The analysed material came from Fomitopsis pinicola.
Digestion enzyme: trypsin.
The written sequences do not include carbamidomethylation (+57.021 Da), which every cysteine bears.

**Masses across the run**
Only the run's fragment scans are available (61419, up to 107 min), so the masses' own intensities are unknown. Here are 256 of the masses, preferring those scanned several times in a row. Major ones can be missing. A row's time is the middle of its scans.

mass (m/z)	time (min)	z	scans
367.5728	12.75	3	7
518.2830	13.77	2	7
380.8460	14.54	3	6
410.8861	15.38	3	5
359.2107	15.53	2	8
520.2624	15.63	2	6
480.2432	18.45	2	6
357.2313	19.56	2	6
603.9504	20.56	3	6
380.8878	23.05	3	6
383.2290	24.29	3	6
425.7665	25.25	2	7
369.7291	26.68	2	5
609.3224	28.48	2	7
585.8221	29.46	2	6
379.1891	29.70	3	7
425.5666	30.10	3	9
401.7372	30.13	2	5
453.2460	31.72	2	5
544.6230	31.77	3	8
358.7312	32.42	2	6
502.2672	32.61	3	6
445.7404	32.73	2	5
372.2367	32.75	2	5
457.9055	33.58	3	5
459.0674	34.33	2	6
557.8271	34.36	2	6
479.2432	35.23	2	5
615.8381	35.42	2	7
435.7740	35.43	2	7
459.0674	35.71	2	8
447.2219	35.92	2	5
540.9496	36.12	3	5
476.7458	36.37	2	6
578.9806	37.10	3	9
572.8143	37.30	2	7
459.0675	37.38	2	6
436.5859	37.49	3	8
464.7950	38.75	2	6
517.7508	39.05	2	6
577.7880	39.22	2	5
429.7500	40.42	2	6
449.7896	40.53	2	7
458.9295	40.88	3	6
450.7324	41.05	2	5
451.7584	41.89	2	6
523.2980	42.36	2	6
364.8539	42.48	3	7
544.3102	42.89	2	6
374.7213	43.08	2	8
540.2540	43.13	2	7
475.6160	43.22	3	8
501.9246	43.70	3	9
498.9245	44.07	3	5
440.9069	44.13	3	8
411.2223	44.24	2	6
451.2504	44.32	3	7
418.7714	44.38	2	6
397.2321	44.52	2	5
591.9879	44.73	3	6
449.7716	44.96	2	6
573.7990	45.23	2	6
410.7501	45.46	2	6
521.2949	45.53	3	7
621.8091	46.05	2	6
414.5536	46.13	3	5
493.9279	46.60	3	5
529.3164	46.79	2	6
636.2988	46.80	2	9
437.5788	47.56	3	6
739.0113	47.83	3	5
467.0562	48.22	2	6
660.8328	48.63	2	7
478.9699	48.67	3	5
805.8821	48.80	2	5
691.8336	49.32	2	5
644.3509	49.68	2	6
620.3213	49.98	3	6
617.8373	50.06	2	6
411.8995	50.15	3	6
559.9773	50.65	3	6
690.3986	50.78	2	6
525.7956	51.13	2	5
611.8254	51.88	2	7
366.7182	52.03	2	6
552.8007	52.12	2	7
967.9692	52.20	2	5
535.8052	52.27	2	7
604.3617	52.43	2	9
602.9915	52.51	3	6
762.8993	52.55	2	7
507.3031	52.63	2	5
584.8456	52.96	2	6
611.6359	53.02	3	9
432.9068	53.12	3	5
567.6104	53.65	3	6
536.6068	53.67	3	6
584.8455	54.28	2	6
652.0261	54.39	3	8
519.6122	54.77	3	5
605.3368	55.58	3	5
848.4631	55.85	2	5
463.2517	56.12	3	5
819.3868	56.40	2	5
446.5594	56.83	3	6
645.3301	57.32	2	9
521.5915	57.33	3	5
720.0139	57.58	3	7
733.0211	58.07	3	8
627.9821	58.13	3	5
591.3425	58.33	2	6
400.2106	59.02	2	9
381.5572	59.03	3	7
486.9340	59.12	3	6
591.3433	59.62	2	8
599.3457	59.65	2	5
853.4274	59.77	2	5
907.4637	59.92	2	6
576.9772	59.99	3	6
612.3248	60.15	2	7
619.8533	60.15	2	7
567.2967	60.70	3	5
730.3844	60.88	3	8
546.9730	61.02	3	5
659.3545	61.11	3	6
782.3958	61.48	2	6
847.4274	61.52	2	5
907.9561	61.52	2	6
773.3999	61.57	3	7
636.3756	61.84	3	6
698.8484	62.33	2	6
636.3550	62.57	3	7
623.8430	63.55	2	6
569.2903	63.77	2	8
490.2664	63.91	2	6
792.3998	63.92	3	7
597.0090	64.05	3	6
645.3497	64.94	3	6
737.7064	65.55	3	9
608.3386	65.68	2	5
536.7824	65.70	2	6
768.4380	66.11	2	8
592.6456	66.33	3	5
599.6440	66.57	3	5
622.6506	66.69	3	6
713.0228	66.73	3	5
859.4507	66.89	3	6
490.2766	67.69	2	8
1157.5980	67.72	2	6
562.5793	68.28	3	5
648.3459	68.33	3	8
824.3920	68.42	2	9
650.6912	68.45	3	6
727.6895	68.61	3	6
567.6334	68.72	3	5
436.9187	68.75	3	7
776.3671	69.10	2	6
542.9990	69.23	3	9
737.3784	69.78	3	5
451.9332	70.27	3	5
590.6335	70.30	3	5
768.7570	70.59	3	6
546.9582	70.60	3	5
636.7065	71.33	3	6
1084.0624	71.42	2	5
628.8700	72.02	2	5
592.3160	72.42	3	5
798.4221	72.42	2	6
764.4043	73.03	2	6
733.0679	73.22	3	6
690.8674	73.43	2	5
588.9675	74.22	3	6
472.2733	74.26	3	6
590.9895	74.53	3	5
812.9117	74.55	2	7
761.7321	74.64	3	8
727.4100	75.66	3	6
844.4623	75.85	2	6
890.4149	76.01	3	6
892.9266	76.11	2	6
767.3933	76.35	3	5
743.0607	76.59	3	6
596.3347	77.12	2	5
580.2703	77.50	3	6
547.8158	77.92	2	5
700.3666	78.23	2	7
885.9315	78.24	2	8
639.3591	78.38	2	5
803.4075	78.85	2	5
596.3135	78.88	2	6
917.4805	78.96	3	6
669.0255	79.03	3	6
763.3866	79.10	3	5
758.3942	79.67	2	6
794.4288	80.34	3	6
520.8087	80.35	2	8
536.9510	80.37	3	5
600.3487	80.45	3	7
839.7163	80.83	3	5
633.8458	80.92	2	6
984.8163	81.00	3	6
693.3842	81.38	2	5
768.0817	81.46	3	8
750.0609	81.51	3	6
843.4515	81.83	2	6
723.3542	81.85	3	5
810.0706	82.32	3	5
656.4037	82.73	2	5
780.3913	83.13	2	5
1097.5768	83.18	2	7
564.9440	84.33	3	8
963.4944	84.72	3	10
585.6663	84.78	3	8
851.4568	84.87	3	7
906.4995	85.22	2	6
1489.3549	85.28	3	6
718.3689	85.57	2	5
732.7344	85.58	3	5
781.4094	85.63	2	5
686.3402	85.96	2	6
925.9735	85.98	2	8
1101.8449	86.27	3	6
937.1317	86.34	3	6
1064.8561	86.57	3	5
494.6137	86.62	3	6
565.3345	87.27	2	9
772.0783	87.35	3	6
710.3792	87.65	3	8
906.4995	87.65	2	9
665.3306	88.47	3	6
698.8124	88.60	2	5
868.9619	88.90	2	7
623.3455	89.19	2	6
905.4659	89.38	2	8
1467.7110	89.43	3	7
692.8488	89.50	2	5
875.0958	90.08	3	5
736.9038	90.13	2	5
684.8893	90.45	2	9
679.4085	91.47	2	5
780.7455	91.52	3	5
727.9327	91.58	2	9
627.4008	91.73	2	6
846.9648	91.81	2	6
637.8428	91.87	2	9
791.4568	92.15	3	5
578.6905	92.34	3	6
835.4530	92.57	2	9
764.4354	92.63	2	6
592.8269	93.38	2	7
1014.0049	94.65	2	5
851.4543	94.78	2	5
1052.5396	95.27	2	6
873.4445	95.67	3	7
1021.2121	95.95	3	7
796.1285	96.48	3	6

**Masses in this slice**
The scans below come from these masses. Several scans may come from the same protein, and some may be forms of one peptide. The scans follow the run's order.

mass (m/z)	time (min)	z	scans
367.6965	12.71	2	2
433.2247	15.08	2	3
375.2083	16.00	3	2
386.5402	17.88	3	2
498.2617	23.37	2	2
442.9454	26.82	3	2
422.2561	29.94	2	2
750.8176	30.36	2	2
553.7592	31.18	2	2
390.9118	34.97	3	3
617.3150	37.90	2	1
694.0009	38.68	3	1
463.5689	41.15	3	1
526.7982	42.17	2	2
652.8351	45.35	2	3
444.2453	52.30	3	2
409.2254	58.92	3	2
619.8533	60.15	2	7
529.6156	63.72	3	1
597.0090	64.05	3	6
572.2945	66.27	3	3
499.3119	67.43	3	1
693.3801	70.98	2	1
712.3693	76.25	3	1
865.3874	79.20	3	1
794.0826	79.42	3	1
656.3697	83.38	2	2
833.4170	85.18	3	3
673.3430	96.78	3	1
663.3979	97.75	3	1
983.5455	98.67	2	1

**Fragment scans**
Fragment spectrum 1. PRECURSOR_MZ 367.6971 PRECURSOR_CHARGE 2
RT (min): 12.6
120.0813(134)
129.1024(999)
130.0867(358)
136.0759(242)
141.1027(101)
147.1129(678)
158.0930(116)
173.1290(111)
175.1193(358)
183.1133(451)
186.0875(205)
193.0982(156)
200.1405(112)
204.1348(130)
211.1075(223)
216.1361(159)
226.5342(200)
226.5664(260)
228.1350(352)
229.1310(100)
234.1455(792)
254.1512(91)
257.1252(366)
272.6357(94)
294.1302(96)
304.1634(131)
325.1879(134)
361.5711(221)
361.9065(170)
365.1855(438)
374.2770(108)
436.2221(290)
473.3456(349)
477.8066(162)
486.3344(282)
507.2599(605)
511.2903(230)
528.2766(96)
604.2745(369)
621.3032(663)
Peak labels: 147.1129 -> y1+; 234.1455 -> y2+; 365.1855 -> y3+; 436.2221 -> y4+; 507.2599 -> y5+; 621.3032 -> y6+; 228.1350 -> b2+; 129.1024 -> y1-H2O+; 130.0867 -> y1-NH3+; 216.1361 -> y2-H2O+; 604.2745 -> y6-NH3+; 211.1075 -> b2-NH3+; 200.1405 -> a2+; 158.0930 -> int NA-CO; 186.0875 -> int NA; 257.1252 -> int NAA
Best candidate: LNAAMSK (0.99)
From: S-adenosylmethionine synthase (FOMPIDRAFT_1025924, S8DPI6, Fomitopsis schrenkii)

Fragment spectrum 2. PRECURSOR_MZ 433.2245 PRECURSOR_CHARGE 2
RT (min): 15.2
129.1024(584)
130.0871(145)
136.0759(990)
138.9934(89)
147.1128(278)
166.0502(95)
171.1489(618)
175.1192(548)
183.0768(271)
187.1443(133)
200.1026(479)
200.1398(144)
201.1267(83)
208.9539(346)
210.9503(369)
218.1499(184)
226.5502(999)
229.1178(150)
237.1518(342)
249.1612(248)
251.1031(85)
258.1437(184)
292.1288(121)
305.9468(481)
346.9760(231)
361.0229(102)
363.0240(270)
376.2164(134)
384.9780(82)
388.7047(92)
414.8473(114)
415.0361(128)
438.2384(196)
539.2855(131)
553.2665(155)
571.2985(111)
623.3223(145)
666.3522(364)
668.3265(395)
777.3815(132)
Peak labels: 147.1128 -> y1+; 438.2384 -> y3+; 553.2665 -> y4+; 666.3522 -> y5+; 200.1026 -> b2+; 129.1024 -> y1-H2O+; 130.0871 -> y1-NH3+; 258.1437 -> y2-NH3+; 777.3815 -> y6-NH3+; 388.7047 -> y6-H2O++; 183.0768 -> b2-NH3+; 136.0759 -> imm(Y)
Best candidate: AQIDYQK (0.95)
From: S-adenosylmethionine synthase (FOMPIDRAFT_1025924, S8DPI6, Fomitopsis schrenkii)

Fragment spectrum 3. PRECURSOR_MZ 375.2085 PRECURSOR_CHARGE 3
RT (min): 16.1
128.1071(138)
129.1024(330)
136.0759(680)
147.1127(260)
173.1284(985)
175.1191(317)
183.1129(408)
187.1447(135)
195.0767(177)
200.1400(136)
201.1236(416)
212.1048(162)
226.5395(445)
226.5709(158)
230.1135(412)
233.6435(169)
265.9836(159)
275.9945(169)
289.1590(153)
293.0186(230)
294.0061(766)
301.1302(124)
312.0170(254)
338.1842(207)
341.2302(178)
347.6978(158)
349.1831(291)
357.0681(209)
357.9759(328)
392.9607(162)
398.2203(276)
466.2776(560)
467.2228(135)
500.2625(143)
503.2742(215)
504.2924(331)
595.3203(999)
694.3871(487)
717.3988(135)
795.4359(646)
Peak labels: 147.1127 -> y1+; 466.2776 -> y3+; 233.6435 -> y3++; 595.3203 -> y4+; 694.3871 -> y5+; 347.6978 -> y5++; 795.4359 -> y6+; 398.2203 -> y6++; 230.1135 -> b2+; 129.1024 -> y1-H2O+; 289.1590 -> y4-H2O++; 503.2742 -> y8-NH3++; 212.1048 -> b2-H2O+; 173.1284 -> int VT-CO; 183.1129 -> int VT-H2O; 201.1236 -> int VT; 136.0759 -> imm(Y)
Best candidate: TQVTVEYRK (0.99)
From: S-adenosylmethionine synthase (FOMPIDRAFT_1025924, S8DPI6, Fomitopsis schrenkii)

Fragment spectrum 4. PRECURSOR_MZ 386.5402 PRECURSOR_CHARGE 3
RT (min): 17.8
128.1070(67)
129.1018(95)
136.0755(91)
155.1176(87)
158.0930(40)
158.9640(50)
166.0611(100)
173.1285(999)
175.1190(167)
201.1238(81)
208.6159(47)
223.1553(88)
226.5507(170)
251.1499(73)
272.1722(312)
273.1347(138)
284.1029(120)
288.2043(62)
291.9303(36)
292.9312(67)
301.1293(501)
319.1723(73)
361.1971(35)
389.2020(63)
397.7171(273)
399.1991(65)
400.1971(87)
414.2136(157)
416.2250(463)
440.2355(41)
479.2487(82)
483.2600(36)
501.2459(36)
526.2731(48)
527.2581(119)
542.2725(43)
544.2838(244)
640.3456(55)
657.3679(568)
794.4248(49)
Peak labels: 175.1190 -> y1+; 319.1723 -> y3+; 416.2250 -> y4+; 208.6159 -> y4++; 544.2838 -> y5+; 657.3679 -> y6+; 794.4248 -> y7+; 397.7171 -> y7++; 479.2487 -> y8++; 201.1238 -> b2+; 501.2459 -> b4+; 158.0930 -> y1-NH3+; 399.1991 -> y4-NH3+; 526.2731 -> y5-H2O+; 527.2581 -> y5-NH3+; 640.3456 -> y6-NH3+; 389.2020 -> y7-NH3++; 173.1285 -> a2+; 223.1553 -> int HI-CO; 251.1499 -> int HI; 273.1347 -> int YH-CO; 301.1293 -> int YH; 400.1971 -> int VYH; 414.2136 -> int YHI; 542.2725 -> int YHIQ; 136.0755 -> imm(Y)
Best candidate: TVYHIQPSGR (0.99)
From: S-adenosylmethionine synthase (FOMPIDRAFT_1025924, S8DPI6, Fomitopsis schrenkii)

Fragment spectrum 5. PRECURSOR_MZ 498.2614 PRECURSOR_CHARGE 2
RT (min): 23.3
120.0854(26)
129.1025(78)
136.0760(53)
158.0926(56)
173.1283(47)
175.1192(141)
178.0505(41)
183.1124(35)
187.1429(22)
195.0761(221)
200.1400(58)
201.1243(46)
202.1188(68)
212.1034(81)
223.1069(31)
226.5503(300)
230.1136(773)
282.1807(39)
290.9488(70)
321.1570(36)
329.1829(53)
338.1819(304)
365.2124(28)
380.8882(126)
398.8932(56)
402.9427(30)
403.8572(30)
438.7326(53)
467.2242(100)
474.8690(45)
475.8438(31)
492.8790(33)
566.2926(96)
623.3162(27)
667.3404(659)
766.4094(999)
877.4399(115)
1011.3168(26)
Relative to scan 3, this peptide measures about 128.10 Da lighter. The peaks in common include that scan's b2+. Shifted by that mass: that scan's y3+ to 338.1819 (y2+ here), y4+ to 467.2242 (y3+ here), y5+ to 566.2926 (y4+ here), y6+ to 667.3404 (y5+ here).
Peak labels: 175.1192 -> y1+; 338.1819 -> y2+; 467.2242 -> y3+; 566.2926 -> y4+; 667.3404 -> y5+; 766.4094 -> y6+; 230.1136 -> b2+; 329.1829 -> b3+; 158.0926 -> y1-NH3+; 321.1570 -> y2-NH3+; 877.4399 -> y7-NH3+; 438.7326 -> y7-H2O++; 212.1034 -> b2-H2O+; 202.1188 -> a2+; 173.1283 -> int VT-CO; 183.1124 -> int VT-H2O; 201.1243 -> int VT; 136.0760 -> imm(Y)
Best candidate: TQVTVEYR (0.99)
From: S-adenosylmethionine synthase (FOMPIDRAFT_1025924, S8DPI6, Fomitopsis schrenkii)

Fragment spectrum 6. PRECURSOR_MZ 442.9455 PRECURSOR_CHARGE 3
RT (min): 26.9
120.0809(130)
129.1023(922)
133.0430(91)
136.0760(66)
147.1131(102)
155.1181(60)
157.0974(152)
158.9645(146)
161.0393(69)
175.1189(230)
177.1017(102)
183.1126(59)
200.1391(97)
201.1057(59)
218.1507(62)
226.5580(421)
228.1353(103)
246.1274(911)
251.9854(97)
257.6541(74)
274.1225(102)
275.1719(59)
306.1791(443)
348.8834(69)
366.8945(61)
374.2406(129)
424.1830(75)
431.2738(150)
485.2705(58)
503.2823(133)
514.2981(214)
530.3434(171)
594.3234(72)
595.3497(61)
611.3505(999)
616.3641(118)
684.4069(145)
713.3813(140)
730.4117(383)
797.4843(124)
Peak labels: 175.1189 -> y1+; 431.2738 -> y3+; 530.3434 -> y4+; 684.4069 -> b6+; 797.4843 -> b7+
Best candidate: IRELTALVQKR (0.90)
From: 40S ribosomal protein S3 (FOMPIDRAFT_1021965, S8G1W2, Fomitopsis schrenkii)

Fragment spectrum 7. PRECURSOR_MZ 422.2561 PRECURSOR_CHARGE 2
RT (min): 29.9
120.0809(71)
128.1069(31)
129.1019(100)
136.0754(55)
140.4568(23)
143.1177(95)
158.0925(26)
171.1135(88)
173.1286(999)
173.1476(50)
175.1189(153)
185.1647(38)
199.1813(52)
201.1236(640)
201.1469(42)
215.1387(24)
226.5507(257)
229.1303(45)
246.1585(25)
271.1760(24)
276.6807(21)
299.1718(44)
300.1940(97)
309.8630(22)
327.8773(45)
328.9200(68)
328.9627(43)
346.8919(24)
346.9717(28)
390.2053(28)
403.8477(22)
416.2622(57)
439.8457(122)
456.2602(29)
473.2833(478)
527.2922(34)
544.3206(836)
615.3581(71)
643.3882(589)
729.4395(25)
Peak labels: 175.1189 -> y1+; 246.1585 -> y2+; 416.2622 -> y4+; 473.2833 -> y5+; 544.3206 -> y6+; 643.3882 -> y7+; 201.1236 -> b2+; 300.1940 -> b3+; 158.0925 -> y1-NH3+; 229.1303 -> y2-NH3+; 456.2602 -> y5-NH3+; 527.2922 -> y6-NH3+; 173.1286 -> a2+; 143.1177 -> int VA-CO; 171.1135 -> int VA; 299.1718 -> int AGGL
Best candidate: SLVAGGLAR (0.99)
From: S-adenosylmethionine synthase (FOMPIDRAFT_1025924, S8DPI6, Fomitopsis schrenkii)

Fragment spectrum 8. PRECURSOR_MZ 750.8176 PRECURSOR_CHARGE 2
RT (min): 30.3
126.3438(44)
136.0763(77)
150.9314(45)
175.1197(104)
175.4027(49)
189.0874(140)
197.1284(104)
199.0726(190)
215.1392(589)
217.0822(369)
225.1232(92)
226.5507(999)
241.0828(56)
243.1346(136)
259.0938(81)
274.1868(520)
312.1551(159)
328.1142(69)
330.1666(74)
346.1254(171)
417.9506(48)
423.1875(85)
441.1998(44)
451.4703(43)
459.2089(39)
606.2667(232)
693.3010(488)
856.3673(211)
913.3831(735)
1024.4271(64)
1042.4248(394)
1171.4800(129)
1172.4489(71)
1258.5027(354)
Peak labels: 175.1197 -> y1+; 274.1868 -> y2+; 606.2667 -> y5+; 693.3010 -> y6+; 856.3673 -> y7+; 913.3831 -> y8+; 1042.4248 -> y9+; 1171.4800 -> y10+; 1258.5027 -> y11+; 243.1346 -> b2+; 330.1666 -> b3+; 459.2089 -> b4+; 1024.4271 -> y9-H2O+; 225.1232 -> b2-H2O+; 312.1551 -> b3-H2O+; 441.1998 -> b4-H2O+; 215.1392 -> a2+; 189.0874 -> int SE-CO; 199.0726 -> int SE-H2O; 217.0822 -> int SE; 241.0828 -> int EE-H2O; 259.0938 -> int EE; 328.1142 -> int SEE-H2O; 346.1254 -> int SEE; 136.0763 -> imm(Y)
Best candidate: ELSEEGYSGCDVR (0.99)
From: 40S ribosomal protein S3 (FOMPIDRAFT_1021965, S8G1W2, Fomitopsis schrenkii)

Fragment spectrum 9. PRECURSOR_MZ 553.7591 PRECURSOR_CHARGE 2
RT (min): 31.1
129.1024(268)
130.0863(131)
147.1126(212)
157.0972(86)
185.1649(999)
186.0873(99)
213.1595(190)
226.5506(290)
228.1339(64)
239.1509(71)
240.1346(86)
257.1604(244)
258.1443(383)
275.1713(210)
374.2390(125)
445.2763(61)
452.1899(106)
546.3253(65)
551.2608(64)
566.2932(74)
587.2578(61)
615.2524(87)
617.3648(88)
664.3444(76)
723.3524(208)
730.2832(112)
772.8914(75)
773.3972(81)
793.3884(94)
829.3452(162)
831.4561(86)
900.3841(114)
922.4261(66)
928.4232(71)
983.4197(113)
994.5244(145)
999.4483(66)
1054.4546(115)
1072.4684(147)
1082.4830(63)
Peak labels: 664.3444 -> y6+; 793.3884 -> y7+; 922.4261 -> y8+; 157.0972 -> a2+
Best candidate: SPEEAFEAAR (0.90)
From: Succinate--CoA ligase [ADP-forming] subunit beta, mitochondrial (FOMPIDRAFT_1124906, S8E1R9, Fomitopsis schrenkii)
Probable co-eluting peptide: IVGQEHYDVATAVQK [z=3] - 147.1126 -> y1+; 213.1595 -> b2+; 275.1713 -> y2+; 374.2390 -> y3+; 445.2763 -> y4+; 546.3253 -> y5+; 617.3648 -> y6+; 831.4561 -> y8+; 994.5244 -> y9+

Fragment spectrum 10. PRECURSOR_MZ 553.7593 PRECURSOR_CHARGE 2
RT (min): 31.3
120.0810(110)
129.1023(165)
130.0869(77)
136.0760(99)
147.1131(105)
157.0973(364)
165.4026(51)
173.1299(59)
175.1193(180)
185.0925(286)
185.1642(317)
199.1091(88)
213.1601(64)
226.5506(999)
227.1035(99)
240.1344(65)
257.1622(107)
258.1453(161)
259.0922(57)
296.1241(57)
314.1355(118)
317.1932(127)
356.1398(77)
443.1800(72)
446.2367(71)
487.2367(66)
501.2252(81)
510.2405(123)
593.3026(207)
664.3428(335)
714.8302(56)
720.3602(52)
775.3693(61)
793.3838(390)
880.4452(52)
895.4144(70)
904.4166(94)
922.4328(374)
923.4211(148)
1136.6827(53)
Same precursor as scan 9 and at about the same time. Shared peaks include that scan's y6+, y7+ and y8+.
Peak labels: 175.1193 -> y1+; 317.1932 -> y3+; 446.2367 -> y4+; 593.3026 -> y5+; 664.3428 -> y6+; 793.3838 -> y7+; 922.4328 -> y8+; 510.2405 -> y9++; 185.0925 -> b2+; 314.1355 -> b3+; 443.1800 -> b4+; 775.3693 -> y7-H2O+; 904.4166 -> y8-H2O+; 296.1241 -> b3-H2O+; 157.0973 -> a2+; 199.1091 -> int PE-CO; 227.1035 -> int PE; 259.0922 -> int EE; 120.0810 -> imm(F)
Best candidate: SPEEAFEAAR (0.99)
From: Succinate--CoA ligase [ADP-forming] subunit beta, mitochondrial (FOMPIDRAFT_1124906, S8E1R9, Fomitopsis schrenkii)

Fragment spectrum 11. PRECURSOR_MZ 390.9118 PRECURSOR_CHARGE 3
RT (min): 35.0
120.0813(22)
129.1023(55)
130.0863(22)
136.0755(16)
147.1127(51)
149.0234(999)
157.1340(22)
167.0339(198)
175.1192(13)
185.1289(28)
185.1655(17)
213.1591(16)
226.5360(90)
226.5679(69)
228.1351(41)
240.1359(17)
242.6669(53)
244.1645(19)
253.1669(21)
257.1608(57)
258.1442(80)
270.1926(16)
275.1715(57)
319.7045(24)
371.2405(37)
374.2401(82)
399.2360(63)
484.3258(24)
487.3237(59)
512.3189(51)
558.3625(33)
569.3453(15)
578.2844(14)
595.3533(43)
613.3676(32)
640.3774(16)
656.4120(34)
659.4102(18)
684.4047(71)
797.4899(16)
Relative to scan 6, this peptide measures about 156.10 Da lighter. Shared peaks include that scan's b6+ and b7+. Moved by the same mass: scan 6's y3+ to 275.1715 (y2+ here), y4+ to 374.2401 (y3+ here).
Peak labels: 147.1127 -> y1+; 275.1715 -> y2+; 374.2401 -> y3+; 487.3237 -> y4+; 244.1645 -> y4++; 558.3625 -> y5+; 659.4102 -> y6+; 270.1926 -> b2+; 399.2360 -> b3+; 512.3189 -> b4+; 613.3676 -> b5+; 684.4047 -> b6+; 797.4899 -> b7+; 129.1023 -> y1-H2O+; 130.0863 -> y1-NH3+; 257.1608 -> y2-H2O+; 258.1442 -> y2-NH3+; 253.1669 -> b2-NH3+; 595.3533 -> b5-H2O+; 371.2405 -> a3+; 484.3258 -> a4+; 656.4120 -> a6+
Best candidate: IRELTALVQK (0.99)
From: 40S ribosomal protein S3 (FOMPIDRAFT_1021965, S8G1W2, Fomitopsis schrenkii)

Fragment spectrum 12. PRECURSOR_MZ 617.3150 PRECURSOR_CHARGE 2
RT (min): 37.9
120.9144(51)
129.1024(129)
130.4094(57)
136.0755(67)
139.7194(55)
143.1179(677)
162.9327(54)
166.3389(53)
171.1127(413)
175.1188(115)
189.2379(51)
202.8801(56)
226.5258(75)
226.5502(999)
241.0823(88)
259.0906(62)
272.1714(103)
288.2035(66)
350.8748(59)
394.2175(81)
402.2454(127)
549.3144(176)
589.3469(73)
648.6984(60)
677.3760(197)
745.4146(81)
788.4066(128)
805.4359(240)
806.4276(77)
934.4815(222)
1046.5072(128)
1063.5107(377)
Peak labels: 175.1188 -> y1+; 288.2035 -> y2+; 402.2454 -> y3+; 549.3144 -> y4+; 677.3760 -> y5+; 805.4359 -> y6+; 934.4815 -> y7+; 1063.5107 -> y8+; 171.1127 -> b2+; 788.4066 -> y6-NH3+; 143.1179 -> a2+; 241.0823 -> int EE-H2O; 259.0906 -> int EE
Best candidate: AVEEQQFNLR (0.99)
From: RNA helicase (FOMPIDRAFT_1039355, S8EM69, Fomitopsis schrenkii)

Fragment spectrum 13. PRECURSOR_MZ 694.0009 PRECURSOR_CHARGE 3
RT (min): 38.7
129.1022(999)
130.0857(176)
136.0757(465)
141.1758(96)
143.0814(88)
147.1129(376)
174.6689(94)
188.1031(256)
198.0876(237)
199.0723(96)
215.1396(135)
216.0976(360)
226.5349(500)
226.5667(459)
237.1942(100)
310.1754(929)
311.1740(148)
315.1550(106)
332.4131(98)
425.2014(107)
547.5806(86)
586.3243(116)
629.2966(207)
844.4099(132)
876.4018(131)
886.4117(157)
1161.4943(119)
Peak labels: 147.1129 -> y1+; 310.1754 -> y2+; 425.2014 -> y3+; 629.2966 -> y5+; 315.1550 -> y5++; 844.4099 -> y7+; 1161.4943 -> y10+; 876.4018 -> y15++; 216.0976 -> b2+; 586.3243 -> b5+; 129.1022 -> y1-H2O+; 130.0857 -> y1-NH3+; 198.0876 -> b2-H2O+; 199.0723 -> b2-NH3+; 311.1740 -> b3-H2O+; 188.1031 -> a2+; 215.1396 -> int TI; 136.0757 -> imm(Y)
Best candidate: NTIKEIGYDDSSKGFDYK (0.99)
From: S-adenosylmethionine synthase (FOMPIDRAFT_1025924, S8DPI6, Fomitopsis schrenkii)

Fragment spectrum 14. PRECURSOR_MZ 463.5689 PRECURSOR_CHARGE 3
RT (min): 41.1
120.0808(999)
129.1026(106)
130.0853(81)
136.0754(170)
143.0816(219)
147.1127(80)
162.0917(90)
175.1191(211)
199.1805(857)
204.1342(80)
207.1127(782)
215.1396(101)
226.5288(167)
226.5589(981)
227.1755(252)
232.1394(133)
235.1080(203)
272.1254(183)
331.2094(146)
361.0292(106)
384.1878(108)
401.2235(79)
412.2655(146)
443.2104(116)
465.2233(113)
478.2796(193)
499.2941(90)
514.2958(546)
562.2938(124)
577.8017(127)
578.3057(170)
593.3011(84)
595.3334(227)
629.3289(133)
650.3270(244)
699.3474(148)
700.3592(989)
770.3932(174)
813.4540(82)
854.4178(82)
Peak labels: 175.1191 -> y1+; 562.2938 -> y5+; 699.3474 -> y6+; 770.3932 -> y7+; 577.8017 -> y11++; 235.1080 -> b2+; 207.1127 -> a2+; 272.1254 -> int AAE; 120.0808 -> imm(F); 578.3057 -> y11++ M+1
Best candidate: SFAAEIAHNVSSR (0.90)
From: 60S ribosomal protein L32 (FOMPIDRAFT_1021958, S8ELU6, Fomitopsis schrenkii)

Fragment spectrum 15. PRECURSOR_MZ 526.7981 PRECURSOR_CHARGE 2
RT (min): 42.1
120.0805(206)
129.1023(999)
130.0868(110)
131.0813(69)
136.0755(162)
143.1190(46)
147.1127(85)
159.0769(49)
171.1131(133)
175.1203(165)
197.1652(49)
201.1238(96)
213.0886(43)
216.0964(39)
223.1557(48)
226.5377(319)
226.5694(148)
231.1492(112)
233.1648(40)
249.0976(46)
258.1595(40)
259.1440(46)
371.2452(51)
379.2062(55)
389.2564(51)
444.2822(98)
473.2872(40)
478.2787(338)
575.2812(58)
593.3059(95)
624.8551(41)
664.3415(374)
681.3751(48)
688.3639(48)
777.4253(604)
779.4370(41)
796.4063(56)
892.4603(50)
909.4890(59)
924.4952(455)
Peak labels: 175.1203 -> y1+; 478.2787 -> y4+; 593.3059 -> y5+; 664.3415 -> y6+; 777.4253 -> y7+; 924.4952 -> y8+; 389.2564 -> b3+; 258.1595 -> b2-H2O+; 259.1440 -> b2-NH3+; 371.2452 -> b3-H2O+; 120.0805 -> imm(F)
Best candidate: KFIADGVFR (0.99)
From: 40S ribosomal protein S3 (FOMPIDRAFT_1021965, S8G1W2, Fomitopsis schrenkii)
Probable co-eluting peptide: SAGFLVDEGR [z=2] - 159.0769 -> b2+; 216.0964 -> b3+; 575.2812 -> y5+; 688.3639 -> y6+; 892.4603 -> y8+

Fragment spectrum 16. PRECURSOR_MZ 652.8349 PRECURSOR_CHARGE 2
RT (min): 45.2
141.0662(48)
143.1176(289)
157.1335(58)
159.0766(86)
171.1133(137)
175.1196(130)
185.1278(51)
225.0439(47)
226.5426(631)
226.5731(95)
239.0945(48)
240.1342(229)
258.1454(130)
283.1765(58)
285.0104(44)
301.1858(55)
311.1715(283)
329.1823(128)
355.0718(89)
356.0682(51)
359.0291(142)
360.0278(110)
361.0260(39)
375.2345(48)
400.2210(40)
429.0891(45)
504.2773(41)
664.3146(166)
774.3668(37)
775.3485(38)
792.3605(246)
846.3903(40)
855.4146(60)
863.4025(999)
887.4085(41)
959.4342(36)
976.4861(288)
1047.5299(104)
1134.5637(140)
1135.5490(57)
Peak labels: 175.1196 -> y1+; 375.2345 -> y3+; 504.2773 -> y4+; 664.3146 -> y5+; 792.3605 -> y6+; 863.4025 -> y7+; 976.4861 -> y8+; 1047.5299 -> y9+; 1134.5637 -> y10+; 171.1133 -> b2+; 258.1454 -> b3+; 329.1823 -> b4+; 774.3668 -> y6-H2O+; 775.3485 -> y6-NH3+; 846.3903 -> y7-NH3+; 240.1342 -> b3-H2O+; 311.1715 -> b4-H2O+; 143.1176 -> a2+; 301.1858 -> a4+; 141.0662 -> int SA-H2O; 157.1335 -> int AI-CO; 159.0766 -> int SA; 185.1278 -> int AI
Best candidate: GLSAIAQCESLR (0.99)
From: 40S ribosomal protein S3 (FOMPIDRAFT_1021965, S8G1W2, Fomitopsis schrenkii)

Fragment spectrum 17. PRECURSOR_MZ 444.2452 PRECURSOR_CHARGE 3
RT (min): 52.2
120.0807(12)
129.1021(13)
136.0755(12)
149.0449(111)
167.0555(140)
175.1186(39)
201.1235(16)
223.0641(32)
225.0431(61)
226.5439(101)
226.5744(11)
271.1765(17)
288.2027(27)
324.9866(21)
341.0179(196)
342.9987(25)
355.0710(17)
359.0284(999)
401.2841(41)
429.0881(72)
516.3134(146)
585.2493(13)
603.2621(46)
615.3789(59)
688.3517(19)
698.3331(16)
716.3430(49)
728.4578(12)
Peak labels: 175.1186 -> y1+; 288.2027 -> y2+; 401.2841 -> y3+; 516.3134 -> y4+; 615.3789 -> y5+; 728.4578 -> y6+; 603.2621 -> b5+; 716.3430 -> b6+; 271.1765 -> y2-NH3+; 585.2493 -> b5-H2O+; 698.3331 -> b6-H2O+; 688.3517 -> a6+
Best candidate: KTDEELVDIIR (0.99)
From: S-adenosylmethionine synthase (FOMPIDRAFT_1025924, S8DPI6, Fomitopsis schrenkii)

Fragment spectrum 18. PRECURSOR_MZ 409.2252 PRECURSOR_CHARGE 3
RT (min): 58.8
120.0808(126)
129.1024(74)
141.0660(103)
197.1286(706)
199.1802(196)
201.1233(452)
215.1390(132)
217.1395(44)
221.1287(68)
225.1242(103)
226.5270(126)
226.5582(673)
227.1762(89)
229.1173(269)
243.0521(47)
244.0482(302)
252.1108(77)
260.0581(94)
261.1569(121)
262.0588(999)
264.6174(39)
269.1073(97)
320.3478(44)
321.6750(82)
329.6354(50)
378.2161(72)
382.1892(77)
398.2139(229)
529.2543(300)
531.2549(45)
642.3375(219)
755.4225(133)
Peak labels: 261.1569 -> y2+; 398.2139 -> y3+; 529.2543 -> y4+; 642.3375 -> y5+; 321.6750 -> y5++; 755.4225 -> y6+; 378.2161 -> y6++; 129.1024 -> y1-H2O+; 225.1242 -> b2-H2O+; 215.1390 -> a2+; 382.1892 -> int LMH
Best candidate: ELDLLLMHNK (0.99)
From: 60S ribosomal protein L32 (FOMPIDRAFT_1021958, S8ELU6, Fomitopsis schrenkii)

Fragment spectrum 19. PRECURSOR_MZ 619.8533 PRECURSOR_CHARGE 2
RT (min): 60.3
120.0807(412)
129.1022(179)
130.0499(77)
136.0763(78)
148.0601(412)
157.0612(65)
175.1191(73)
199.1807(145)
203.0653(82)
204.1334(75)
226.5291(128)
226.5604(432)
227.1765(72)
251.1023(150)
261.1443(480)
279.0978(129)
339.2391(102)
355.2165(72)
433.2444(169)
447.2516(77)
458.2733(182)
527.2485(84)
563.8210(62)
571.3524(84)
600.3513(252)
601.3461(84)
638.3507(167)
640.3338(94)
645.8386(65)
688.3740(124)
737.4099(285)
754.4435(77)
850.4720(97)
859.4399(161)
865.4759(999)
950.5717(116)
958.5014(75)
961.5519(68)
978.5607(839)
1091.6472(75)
Peak labels: 148.0601 -> y1+; 261.1443 -> y2+; 339.2391 -> b3+; 638.3507 -> b6+; 865.4759 -> b8+; 433.2444 -> b8++; 978.5607 -> b9+; 1091.6472 -> b10+; 130.0499 -> y1-H2O+; 950.5717 -> a9+; 199.1807 -> int IL-CO; 203.0653 -> int DS; 227.1765 -> int IL; 527.2485 -> int PDSVQ; 640.3338 -> int PDSVQI
Best candidate: KPLPDSVQILE (0.99)
From: 40S ribosomal protein S3 (DAEQUDRAFT_659328, A0A165UB57, Daedalea quercina)

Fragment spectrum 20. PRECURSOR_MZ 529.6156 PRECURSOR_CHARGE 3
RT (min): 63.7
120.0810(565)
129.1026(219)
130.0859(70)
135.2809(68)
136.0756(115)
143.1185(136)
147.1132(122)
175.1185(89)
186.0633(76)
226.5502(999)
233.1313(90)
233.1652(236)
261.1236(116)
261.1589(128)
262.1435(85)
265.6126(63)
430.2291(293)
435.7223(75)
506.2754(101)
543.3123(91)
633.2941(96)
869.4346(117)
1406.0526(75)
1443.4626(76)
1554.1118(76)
Peak labels: 147.1132 -> y1+; 262.1435 -> y2+; 430.2291 -> y4+; 543.3123 -> y5+; 261.1589 -> b2+; 129.1026 -> y1-H2O+; 130.0859 -> y1-NH3+; 233.1652 -> a2+; 120.0810 -> imm(F)
Best candidate: IFNSAFNHLLPADK (0.90)
From: Glutathione S-transferase (DAEQUDRAFT_745379, A0A165QA57, Daedalea quercina)

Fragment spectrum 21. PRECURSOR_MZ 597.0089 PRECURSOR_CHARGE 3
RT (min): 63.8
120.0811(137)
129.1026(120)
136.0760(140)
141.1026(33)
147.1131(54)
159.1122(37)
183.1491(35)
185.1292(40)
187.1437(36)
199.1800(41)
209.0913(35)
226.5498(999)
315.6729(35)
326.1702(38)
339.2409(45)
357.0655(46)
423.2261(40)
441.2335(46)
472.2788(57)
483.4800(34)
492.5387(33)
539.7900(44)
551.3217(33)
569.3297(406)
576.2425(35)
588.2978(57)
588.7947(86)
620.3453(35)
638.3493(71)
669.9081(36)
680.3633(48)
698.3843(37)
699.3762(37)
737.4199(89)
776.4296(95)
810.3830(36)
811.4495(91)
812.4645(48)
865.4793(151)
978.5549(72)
Relative to scan 19, the neutral mass is about 550.31 Da heavier. Recurring here: scan 19's b3+, b6+, b8+ and b9+. Moved by the same mass: scan 19's y1+ to 698.3843 (y6+ here), y2+ to 811.4495 (y7+ here).
Peak labels: 147.1131 -> y1+; 472.2788 -> y4+; 569.3297 -> y5+; 698.3843 -> y6+; 811.4495 -> y7+; 339.2409 -> b3+; 551.3217 -> b5+; 638.3493 -> b6+; 737.4199 -> b7+; 865.4793 -> b8+; 978.5549 -> b9+; 129.1026 -> y1-H2O+; 680.3633 -> y6-H2O+; 620.3453 -> b6-H2O+; 699.3762 -> b13-NH3++; 326.1702 -> int LPD; 423.2261 -> int PLPD
Best candidate: KPLPDSVQILEPPLDK (0.99)
From: 40S ribosomal protein S3 (DAEQUDRAFT_659328, A0A165UB57, Daedalea quercina)

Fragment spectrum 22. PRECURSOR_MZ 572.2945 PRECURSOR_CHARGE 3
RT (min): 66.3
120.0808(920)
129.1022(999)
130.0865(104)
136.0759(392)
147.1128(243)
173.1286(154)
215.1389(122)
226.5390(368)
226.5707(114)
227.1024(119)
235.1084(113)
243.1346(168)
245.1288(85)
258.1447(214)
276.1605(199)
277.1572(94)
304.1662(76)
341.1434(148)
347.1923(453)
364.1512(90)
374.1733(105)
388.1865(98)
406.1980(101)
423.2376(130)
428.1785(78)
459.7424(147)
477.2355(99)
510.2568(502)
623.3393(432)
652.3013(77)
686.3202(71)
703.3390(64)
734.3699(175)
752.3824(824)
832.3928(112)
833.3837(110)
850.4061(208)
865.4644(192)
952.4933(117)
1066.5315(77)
Peak labels: 147.1128 -> y1+; 276.1605 -> y2+; 347.1923 -> y3+; 510.2568 -> y4+; 623.3393 -> y5+; 752.3824 -> y6+; 865.4644 -> y7+; 952.4933 -> y8+; 1066.5315 -> y9+; 423.2376 -> b3+; 850.4061 -> b7+; 129.1022 -> y1-H2O+; 130.0865 -> y1-NH3+; 258.1447 -> y2-H2O+; 734.3699 -> y6-H2O+; 832.3928 -> b7-H2O+; 833.3837 -> b7-NH3+; 215.1389 -> int LE-CO; 227.1024 -> int PE; 235.1084 -> int YA; 243.1346 -> int LE; 245.1288 -> int FP; 341.1434 -> int PEN; 364.1512 -> int YAE; 374.1733 -> int FPE; 388.1865 -> int ELY-H2O; 406.1980 -> int ELY; 428.1785 -> int PENS; 477.2355 -> int ELYA; 120.0808 -> imm(F); 136.0759 -> imm(Y)
Best candidate: FKFPENSLELYAEK (0.99)
From: 40S ribosomal protein S3 (FOMPIDRAFT_1021965, S8G1W2, Fomitopsis schrenkii)

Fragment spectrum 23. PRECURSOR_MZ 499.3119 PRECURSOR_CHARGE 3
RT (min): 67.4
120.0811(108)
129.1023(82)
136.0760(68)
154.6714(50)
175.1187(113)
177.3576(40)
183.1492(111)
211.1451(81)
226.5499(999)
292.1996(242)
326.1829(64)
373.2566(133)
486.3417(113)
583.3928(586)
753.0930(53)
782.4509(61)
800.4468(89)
Peak labels: 175.1187 -> y1+; 373.2566 -> y3+; 486.3417 -> y4+; 583.3928 -> y5+; 292.1996 -> y5++; 800.4468 -> b8+; 183.1492 -> int IP-CO; 211.1451 -> int IP
Best candidate: ATKELGLSIPLVVR (0.90)
From: Succinate--CoA ligase [ADP-forming] subunit beta, mitochondrial (FOMPIDRAFT_1124906, S8E1R9, Fomitopsis schrenkii)

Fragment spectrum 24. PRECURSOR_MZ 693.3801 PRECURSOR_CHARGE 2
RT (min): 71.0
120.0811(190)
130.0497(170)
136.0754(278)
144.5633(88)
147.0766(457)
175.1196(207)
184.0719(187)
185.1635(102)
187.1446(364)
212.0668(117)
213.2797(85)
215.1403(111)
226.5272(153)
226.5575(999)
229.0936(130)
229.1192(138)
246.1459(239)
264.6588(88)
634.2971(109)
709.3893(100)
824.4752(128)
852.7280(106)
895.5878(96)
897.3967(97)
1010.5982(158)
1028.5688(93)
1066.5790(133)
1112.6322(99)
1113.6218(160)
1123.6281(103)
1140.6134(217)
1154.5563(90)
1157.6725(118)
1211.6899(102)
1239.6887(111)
Peak labels: 147.0766 -> y1+; 246.1459 -> y2+; 1010.5982 -> y9+; 1157.6725 -> y10+; 229.0936 -> b2+; 1140.6134 -> b10+; 1239.6887 -> b11+; 130.0497 -> y1-NH3+; 229.1192 -> y2-NH3+; 212.0668 -> b2-NH3+; 1211.6899 -> a11+; 120.0811 -> imm(F)
Best candidate: NNFDLRPGLIVQ (0.90)
From: S-adenosylmethionine synthase (FOMPIDRAFT_1025924, S8DPI6, Fomitopsis schrenkii)

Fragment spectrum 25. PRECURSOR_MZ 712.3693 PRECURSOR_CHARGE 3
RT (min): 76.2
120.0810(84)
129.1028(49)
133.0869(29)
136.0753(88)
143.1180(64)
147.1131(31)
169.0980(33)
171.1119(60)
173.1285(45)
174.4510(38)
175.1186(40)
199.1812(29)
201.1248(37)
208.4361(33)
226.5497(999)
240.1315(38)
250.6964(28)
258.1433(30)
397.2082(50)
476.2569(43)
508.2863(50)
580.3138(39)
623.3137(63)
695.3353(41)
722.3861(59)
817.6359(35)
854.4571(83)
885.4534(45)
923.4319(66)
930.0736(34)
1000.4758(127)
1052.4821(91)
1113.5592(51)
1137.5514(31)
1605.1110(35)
Peak labels: 175.1186 -> y1+; 508.2863 -> y4+; 623.3137 -> y5+; 722.3861 -> y6+; 885.4534 -> y7+; 1000.4758 -> y8+; 1113.5592 -> y9+; 854.4571 -> b8+; 476.2569 -> b9++; 397.2082 -> int PAID; 120.0810 -> imm(F); 136.0753 -> imm(Y)
Best candidate: GFIIHTGQPAIDYVDYAVR (0.98)
From: 40S ribosomal protein S3 (FOMPIDRAFT_1021965, S8G1W2, Fomitopsis schrenkii)

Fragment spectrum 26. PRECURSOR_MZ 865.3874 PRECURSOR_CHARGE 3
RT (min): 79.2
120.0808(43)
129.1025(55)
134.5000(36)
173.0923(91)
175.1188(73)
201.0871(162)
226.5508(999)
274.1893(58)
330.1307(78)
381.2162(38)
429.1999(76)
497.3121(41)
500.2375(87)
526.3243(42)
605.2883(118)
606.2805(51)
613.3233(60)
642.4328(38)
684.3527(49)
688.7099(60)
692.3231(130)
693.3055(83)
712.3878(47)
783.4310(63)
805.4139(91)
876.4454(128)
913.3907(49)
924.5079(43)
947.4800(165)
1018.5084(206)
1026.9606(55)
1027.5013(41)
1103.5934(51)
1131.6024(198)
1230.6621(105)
Compared with scan 8, the neutral mass is about 1093.52 Da heavier. The peaks in common include that scan's y1+, y2+, y5+, y6+ and y8+.
Peak labels: 175.1188 -> y1+; 274.1893 -> y2+; 606.2805 -> y5+; 693.3055 -> y6+; 913.3907 -> y8+; 201.0871 -> b2+; 173.0923 -> a2+; 120.0808 -> imm(F)
Best candidate: AELNDFFTRELSEEGYSGCDVR (0.60)
From: 40S ribosomal protein S3 (FOMPIDRAFT_1021965, S8G1W2, Fomitopsis schrenkii), if the peptide is right

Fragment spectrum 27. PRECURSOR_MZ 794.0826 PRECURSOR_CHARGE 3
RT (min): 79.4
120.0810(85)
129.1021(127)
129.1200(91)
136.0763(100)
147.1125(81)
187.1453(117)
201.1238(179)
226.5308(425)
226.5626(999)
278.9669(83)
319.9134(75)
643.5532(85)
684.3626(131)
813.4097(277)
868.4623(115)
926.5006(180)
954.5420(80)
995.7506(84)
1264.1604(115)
Peak labels: none
Best candidate: none found

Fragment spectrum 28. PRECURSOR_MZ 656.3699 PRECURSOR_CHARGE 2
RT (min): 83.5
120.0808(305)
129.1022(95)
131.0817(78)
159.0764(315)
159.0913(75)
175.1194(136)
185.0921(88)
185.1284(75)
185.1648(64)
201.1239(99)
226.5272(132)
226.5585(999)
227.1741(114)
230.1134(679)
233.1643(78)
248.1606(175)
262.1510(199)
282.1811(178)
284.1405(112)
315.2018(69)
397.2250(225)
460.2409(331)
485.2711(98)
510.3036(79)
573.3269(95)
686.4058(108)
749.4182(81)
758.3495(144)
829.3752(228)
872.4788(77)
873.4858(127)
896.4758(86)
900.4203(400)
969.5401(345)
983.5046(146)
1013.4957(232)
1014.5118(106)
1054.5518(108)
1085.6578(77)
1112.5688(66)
Peak labels: 248.1606 -> y2+; 460.2409 -> y4+; 573.3269 -> y5+; 686.4058 -> y6+; 872.4788 -> y7+; 969.5401 -> y8+; 485.2711 -> y8++; 159.0764 -> b2+; 230.1134 -> b3+; 129.1022 -> y1-H2O+; 131.0817 -> a2+; 282.1811 -> int ALP; 397.2250 -> int LPW; 510.3036 -> int LPWL; 159.0913 -> imm(W)
Best candidate: TGALPWLLPDTK (0.99)
From: S-adenosylmethionine synthase (FOMPIDRAFT_1025924, S8DPI6, Fomitopsis schrenkii)

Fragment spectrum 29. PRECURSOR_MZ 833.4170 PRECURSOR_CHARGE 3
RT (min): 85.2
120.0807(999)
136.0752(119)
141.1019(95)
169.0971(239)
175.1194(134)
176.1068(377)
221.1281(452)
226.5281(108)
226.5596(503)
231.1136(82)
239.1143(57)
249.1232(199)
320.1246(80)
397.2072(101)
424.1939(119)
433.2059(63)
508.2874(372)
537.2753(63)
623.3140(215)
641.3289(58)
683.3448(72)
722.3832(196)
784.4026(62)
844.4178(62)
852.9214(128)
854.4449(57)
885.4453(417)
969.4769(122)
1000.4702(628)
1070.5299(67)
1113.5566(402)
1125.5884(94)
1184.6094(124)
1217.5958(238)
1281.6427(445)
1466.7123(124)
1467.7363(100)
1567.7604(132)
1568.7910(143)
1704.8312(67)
Compared with scan 25, this peptide measures about 363.14 Da heavier. Shared peaks include that scan's y1+, y4+, y5+, y6+, y7+, y8+ and y9+. Moved by the same mass: scan 25's b8+ to 1217.5958 (b11+ here).
Peak labels: 175.1194 -> y1+; 508.2874 -> y4+; 623.3140 -> y5+; 722.3832 -> y6+; 885.4453 -> y7+; 1000.4702 -> y8+; 1113.5566 -> y9+; 1281.6427 -> y11+; 641.3289 -> y11++; 1466.7123 -> y13+; 1567.7604 -> y14+; 1704.8312 -> y15+; 852.9214 -> y15++; 249.1232 -> b2+; 1217.5958 -> b11+; 231.1136 -> b2-H2O+; 221.1281 -> a2+; 141.1019 -> int PA-CO; 169.0971 -> int PA; 239.1143 -> int HT; 320.1246 -> int DGF; 397.2072 -> int PAID; 424.1939 -> int HTGQ; 433.2059 -> int DGFI; 120.0807 -> imm(F); 136.0752 -> imm(Y)
Best candidate: FTDGFIIHTGQPAIDYVDYAVR (0.99)
From: 40S ribosomal protein S3 (FOMPIDRAFT_1021965, S8G1W2, Fomitopsis schrenkii)

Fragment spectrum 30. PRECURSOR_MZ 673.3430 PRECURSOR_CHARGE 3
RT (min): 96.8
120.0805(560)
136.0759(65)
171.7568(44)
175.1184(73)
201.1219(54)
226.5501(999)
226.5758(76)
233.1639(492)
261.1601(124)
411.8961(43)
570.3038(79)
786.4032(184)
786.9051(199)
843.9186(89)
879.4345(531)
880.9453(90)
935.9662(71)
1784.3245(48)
Peak labels: 175.1184 -> y1+; 570.3038 -> y4+; 786.4032 -> y13++; 843.9186 -> y14++; 879.4345 -> y15++; 261.1601 -> b2+; 233.1639 -> a2+; 120.0805 -> imm(F); 786.9051 -> y13++ M+1
Best candidate: FIADGVFRAELNDFFTR (0.90)
From: 40S ribosomal protein S3 (FOMPIDRAFT_1021965, S8G1W2, Fomitopsis schrenkii)

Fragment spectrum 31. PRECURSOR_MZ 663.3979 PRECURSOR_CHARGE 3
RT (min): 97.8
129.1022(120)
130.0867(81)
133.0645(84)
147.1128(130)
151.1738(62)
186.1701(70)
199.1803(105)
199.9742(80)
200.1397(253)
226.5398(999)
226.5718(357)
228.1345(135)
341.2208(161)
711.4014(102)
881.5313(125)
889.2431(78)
Peak labels: 147.1128 -> y1+; 711.4014 -> y12++; 228.1345 -> b2+; 341.2208 -> b3+; 129.1022 -> y1-H2O+; 130.0867 -> y1-NH3+; 200.1397 -> a2+
Best candidate: NLLLLGEDRYLTTLLLK (0.90)
From: chitin synthase (DAEQUDRAFT_67440, A0A165L7Z3, Daedalea quercina)

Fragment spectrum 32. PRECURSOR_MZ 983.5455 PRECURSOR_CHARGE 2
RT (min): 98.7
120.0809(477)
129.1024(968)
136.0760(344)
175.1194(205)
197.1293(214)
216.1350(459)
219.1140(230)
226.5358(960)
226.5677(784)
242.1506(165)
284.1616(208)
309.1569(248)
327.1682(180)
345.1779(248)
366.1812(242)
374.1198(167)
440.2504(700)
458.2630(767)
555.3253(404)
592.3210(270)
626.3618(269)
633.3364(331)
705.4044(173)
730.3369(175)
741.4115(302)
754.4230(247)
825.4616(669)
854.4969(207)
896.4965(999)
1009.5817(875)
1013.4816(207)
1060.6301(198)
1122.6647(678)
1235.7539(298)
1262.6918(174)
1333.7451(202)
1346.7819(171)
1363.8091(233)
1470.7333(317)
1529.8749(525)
Peak labels: 175.1194 -> y1+; 1262.6918 -> y11+; 1333.7451 -> y12+; 1529.8749 -> y14+; 219.1140 -> b2+; 366.1812 -> b3+; 633.3364 -> b6+; 120.0809 -> imm(F)
Best candidate: AFFAPVASDILTAQVIFR (0.90)
From: RNA-binding domain-containing protein (DAEQUDRAFT_749328, A0A165SWL2, Daedalea quercina)

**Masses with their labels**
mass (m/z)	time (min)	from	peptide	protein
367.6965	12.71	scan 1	LNAAMSK	S-adenosylmethionine synthase (S8DPI6)
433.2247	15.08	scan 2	AQIDYQK	S-adenosylmethionine synthase (S8DPI6)
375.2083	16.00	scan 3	TQVTVEYRK	S-adenosylmethionine synthase (S8DPI6)
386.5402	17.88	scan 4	TVYHIQPSGR	S-adenosylmethionine synthase (S8DPI6)
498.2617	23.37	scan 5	TQVTVEYR	S-adenosylmethionine synthase (S8DPI6)
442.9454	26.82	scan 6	IRELTALVQKR	40S ribosomal protein S3 (S8G1W2)
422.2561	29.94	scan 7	SLVAGGLAR	S-adenosylmethionine synthase (S8DPI6)
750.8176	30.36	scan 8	ELSEEGYSGCDVR	40S ribosomal protein S3 (S8G1W2)
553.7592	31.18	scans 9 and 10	SPEEAFEAAR	Succinate--CoA ligase [ADP-forming] subunit beta, mitochondrial (S8E1R9)
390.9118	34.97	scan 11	IRELTALVQK	40S ribosomal protein S3 (S8G1W2)
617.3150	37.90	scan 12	AVEEQQFNLR	RNA helicase (S8EM69)
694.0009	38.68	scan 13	NTIKEIGYDDSSKGFDYK	S-adenosylmethionine synthase (S8DPI6)
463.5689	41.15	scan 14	SFAAEIAHNVSSR	60S ribosomal protein L32 (S8ELU6)
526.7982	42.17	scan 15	KFIADGVFR	40S ribosomal protein S3 (S8G1W2)
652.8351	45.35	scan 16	GLSAIAQCESLR	40S ribosomal protein S3 (S8G1W2)
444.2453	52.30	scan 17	KTDEELVDIIR	S-adenosylmethionine synthase (S8DPI6)
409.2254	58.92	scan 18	ELDLLLMHNK	60S ribosomal protein L32 (S8ELU6)
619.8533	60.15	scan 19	KPLPDSVQILE	40S ribosomal protein S3 (A0A165UB57)
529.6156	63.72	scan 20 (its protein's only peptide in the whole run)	IFNSAFNHLLPADK	Glutathione S-transferase (A0A165QA57) (rests on one peptide)
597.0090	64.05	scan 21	KPLPDSVQILEPPLDK	40S ribosomal protein S3 (A0A165UB57)
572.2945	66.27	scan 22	FKFPENSLELYAEK	40S ribosomal protein S3 (S8G1W2)
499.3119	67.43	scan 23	ATKELGLSIPLVVR	Succinate--CoA ligase [ADP-forming] subunit beta, mitochondrial (S8E1R9)
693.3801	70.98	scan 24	NNFDLRPGLIVQ	S-adenosylmethionine synthase (S8DPI6)
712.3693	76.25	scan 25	GFIIHTGQPAIDYVDYAVR	40S ribosomal protein S3 (S8G1W2)
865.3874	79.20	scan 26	AELNDFFTRELSEEGYSGCDVR (uncertain)	40S ribosomal protein S3 (S8G1W2), if the peptide is right
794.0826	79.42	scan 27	unlabelled	-
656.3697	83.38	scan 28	TGALPWLLPDTK	S-adenosylmethionine synthase (S8DPI6)
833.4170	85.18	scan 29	FTDGFIIHTGQPAIDYVDYAVR	40S ribosomal protein S3 (S8G1W2)
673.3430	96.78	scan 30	FIADGVFRAELNDFFTR	40S ribosomal protein S3 (S8G1W2)
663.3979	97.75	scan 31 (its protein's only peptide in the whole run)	NLLLLGEDRYLTTLLLK	chitin synthase (A0A165L7Z3) (rests on one peptide)
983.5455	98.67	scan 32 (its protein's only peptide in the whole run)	AFFAPVASDILTAQVIFR	RNA-binding domain-containing protein (A0A165SWL2) (rests on one peptide)

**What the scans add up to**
- Scans 1, 2, 3, 4, 5, 7, 13, 17, 24 and 28: 10 peptides of S-adenosylmethionine synthase (FOMPIDRAFT_1025924, S8DPI6, Fomitopsis schrenkii). These scans cover residues 74-80, 84-101, 158-164, 168-188, 238-247, 302-310 and 338-360 of its 393 residues.
- Scans 6, 8, 11, 15, 16, 22, 25, 29 and 30: 9 peptides of 40S ribosomal protein S3 (FOMPIDRAFT_1021965, S8G1W2, Fomitopsis schrenkii). These scans cover residues 10-40, 66-90, 95-106 and 152-173 of its 263 residues. Scan 26 may belong here too.
- Scans 9, 10 and 23: 2 peptides of Succinate--CoA ligase [ADP-forming] subunit beta, mitochondrial (FOMPIDRAFT_1124906, S8E1R9, Fomitopsis schrenkii). These scans cover residues 49-58 and 365-378 of its 417 residues.
- Scans 14 and 18: 2 peptides of 60S ribosomal protein L32 (FOMPIDRAFT_1021958, S8ELU6, Fomitopsis schrenkii). These scans cover residues 79-101 of its 128 residues.
- Scans 19 and 21: 2 peptides of 40S ribosomal protein S3 (DAEQUDRAFT_659328, A0A165UB57, Daedalea quercina). These scans cover residues 202-217 of its 262 residues.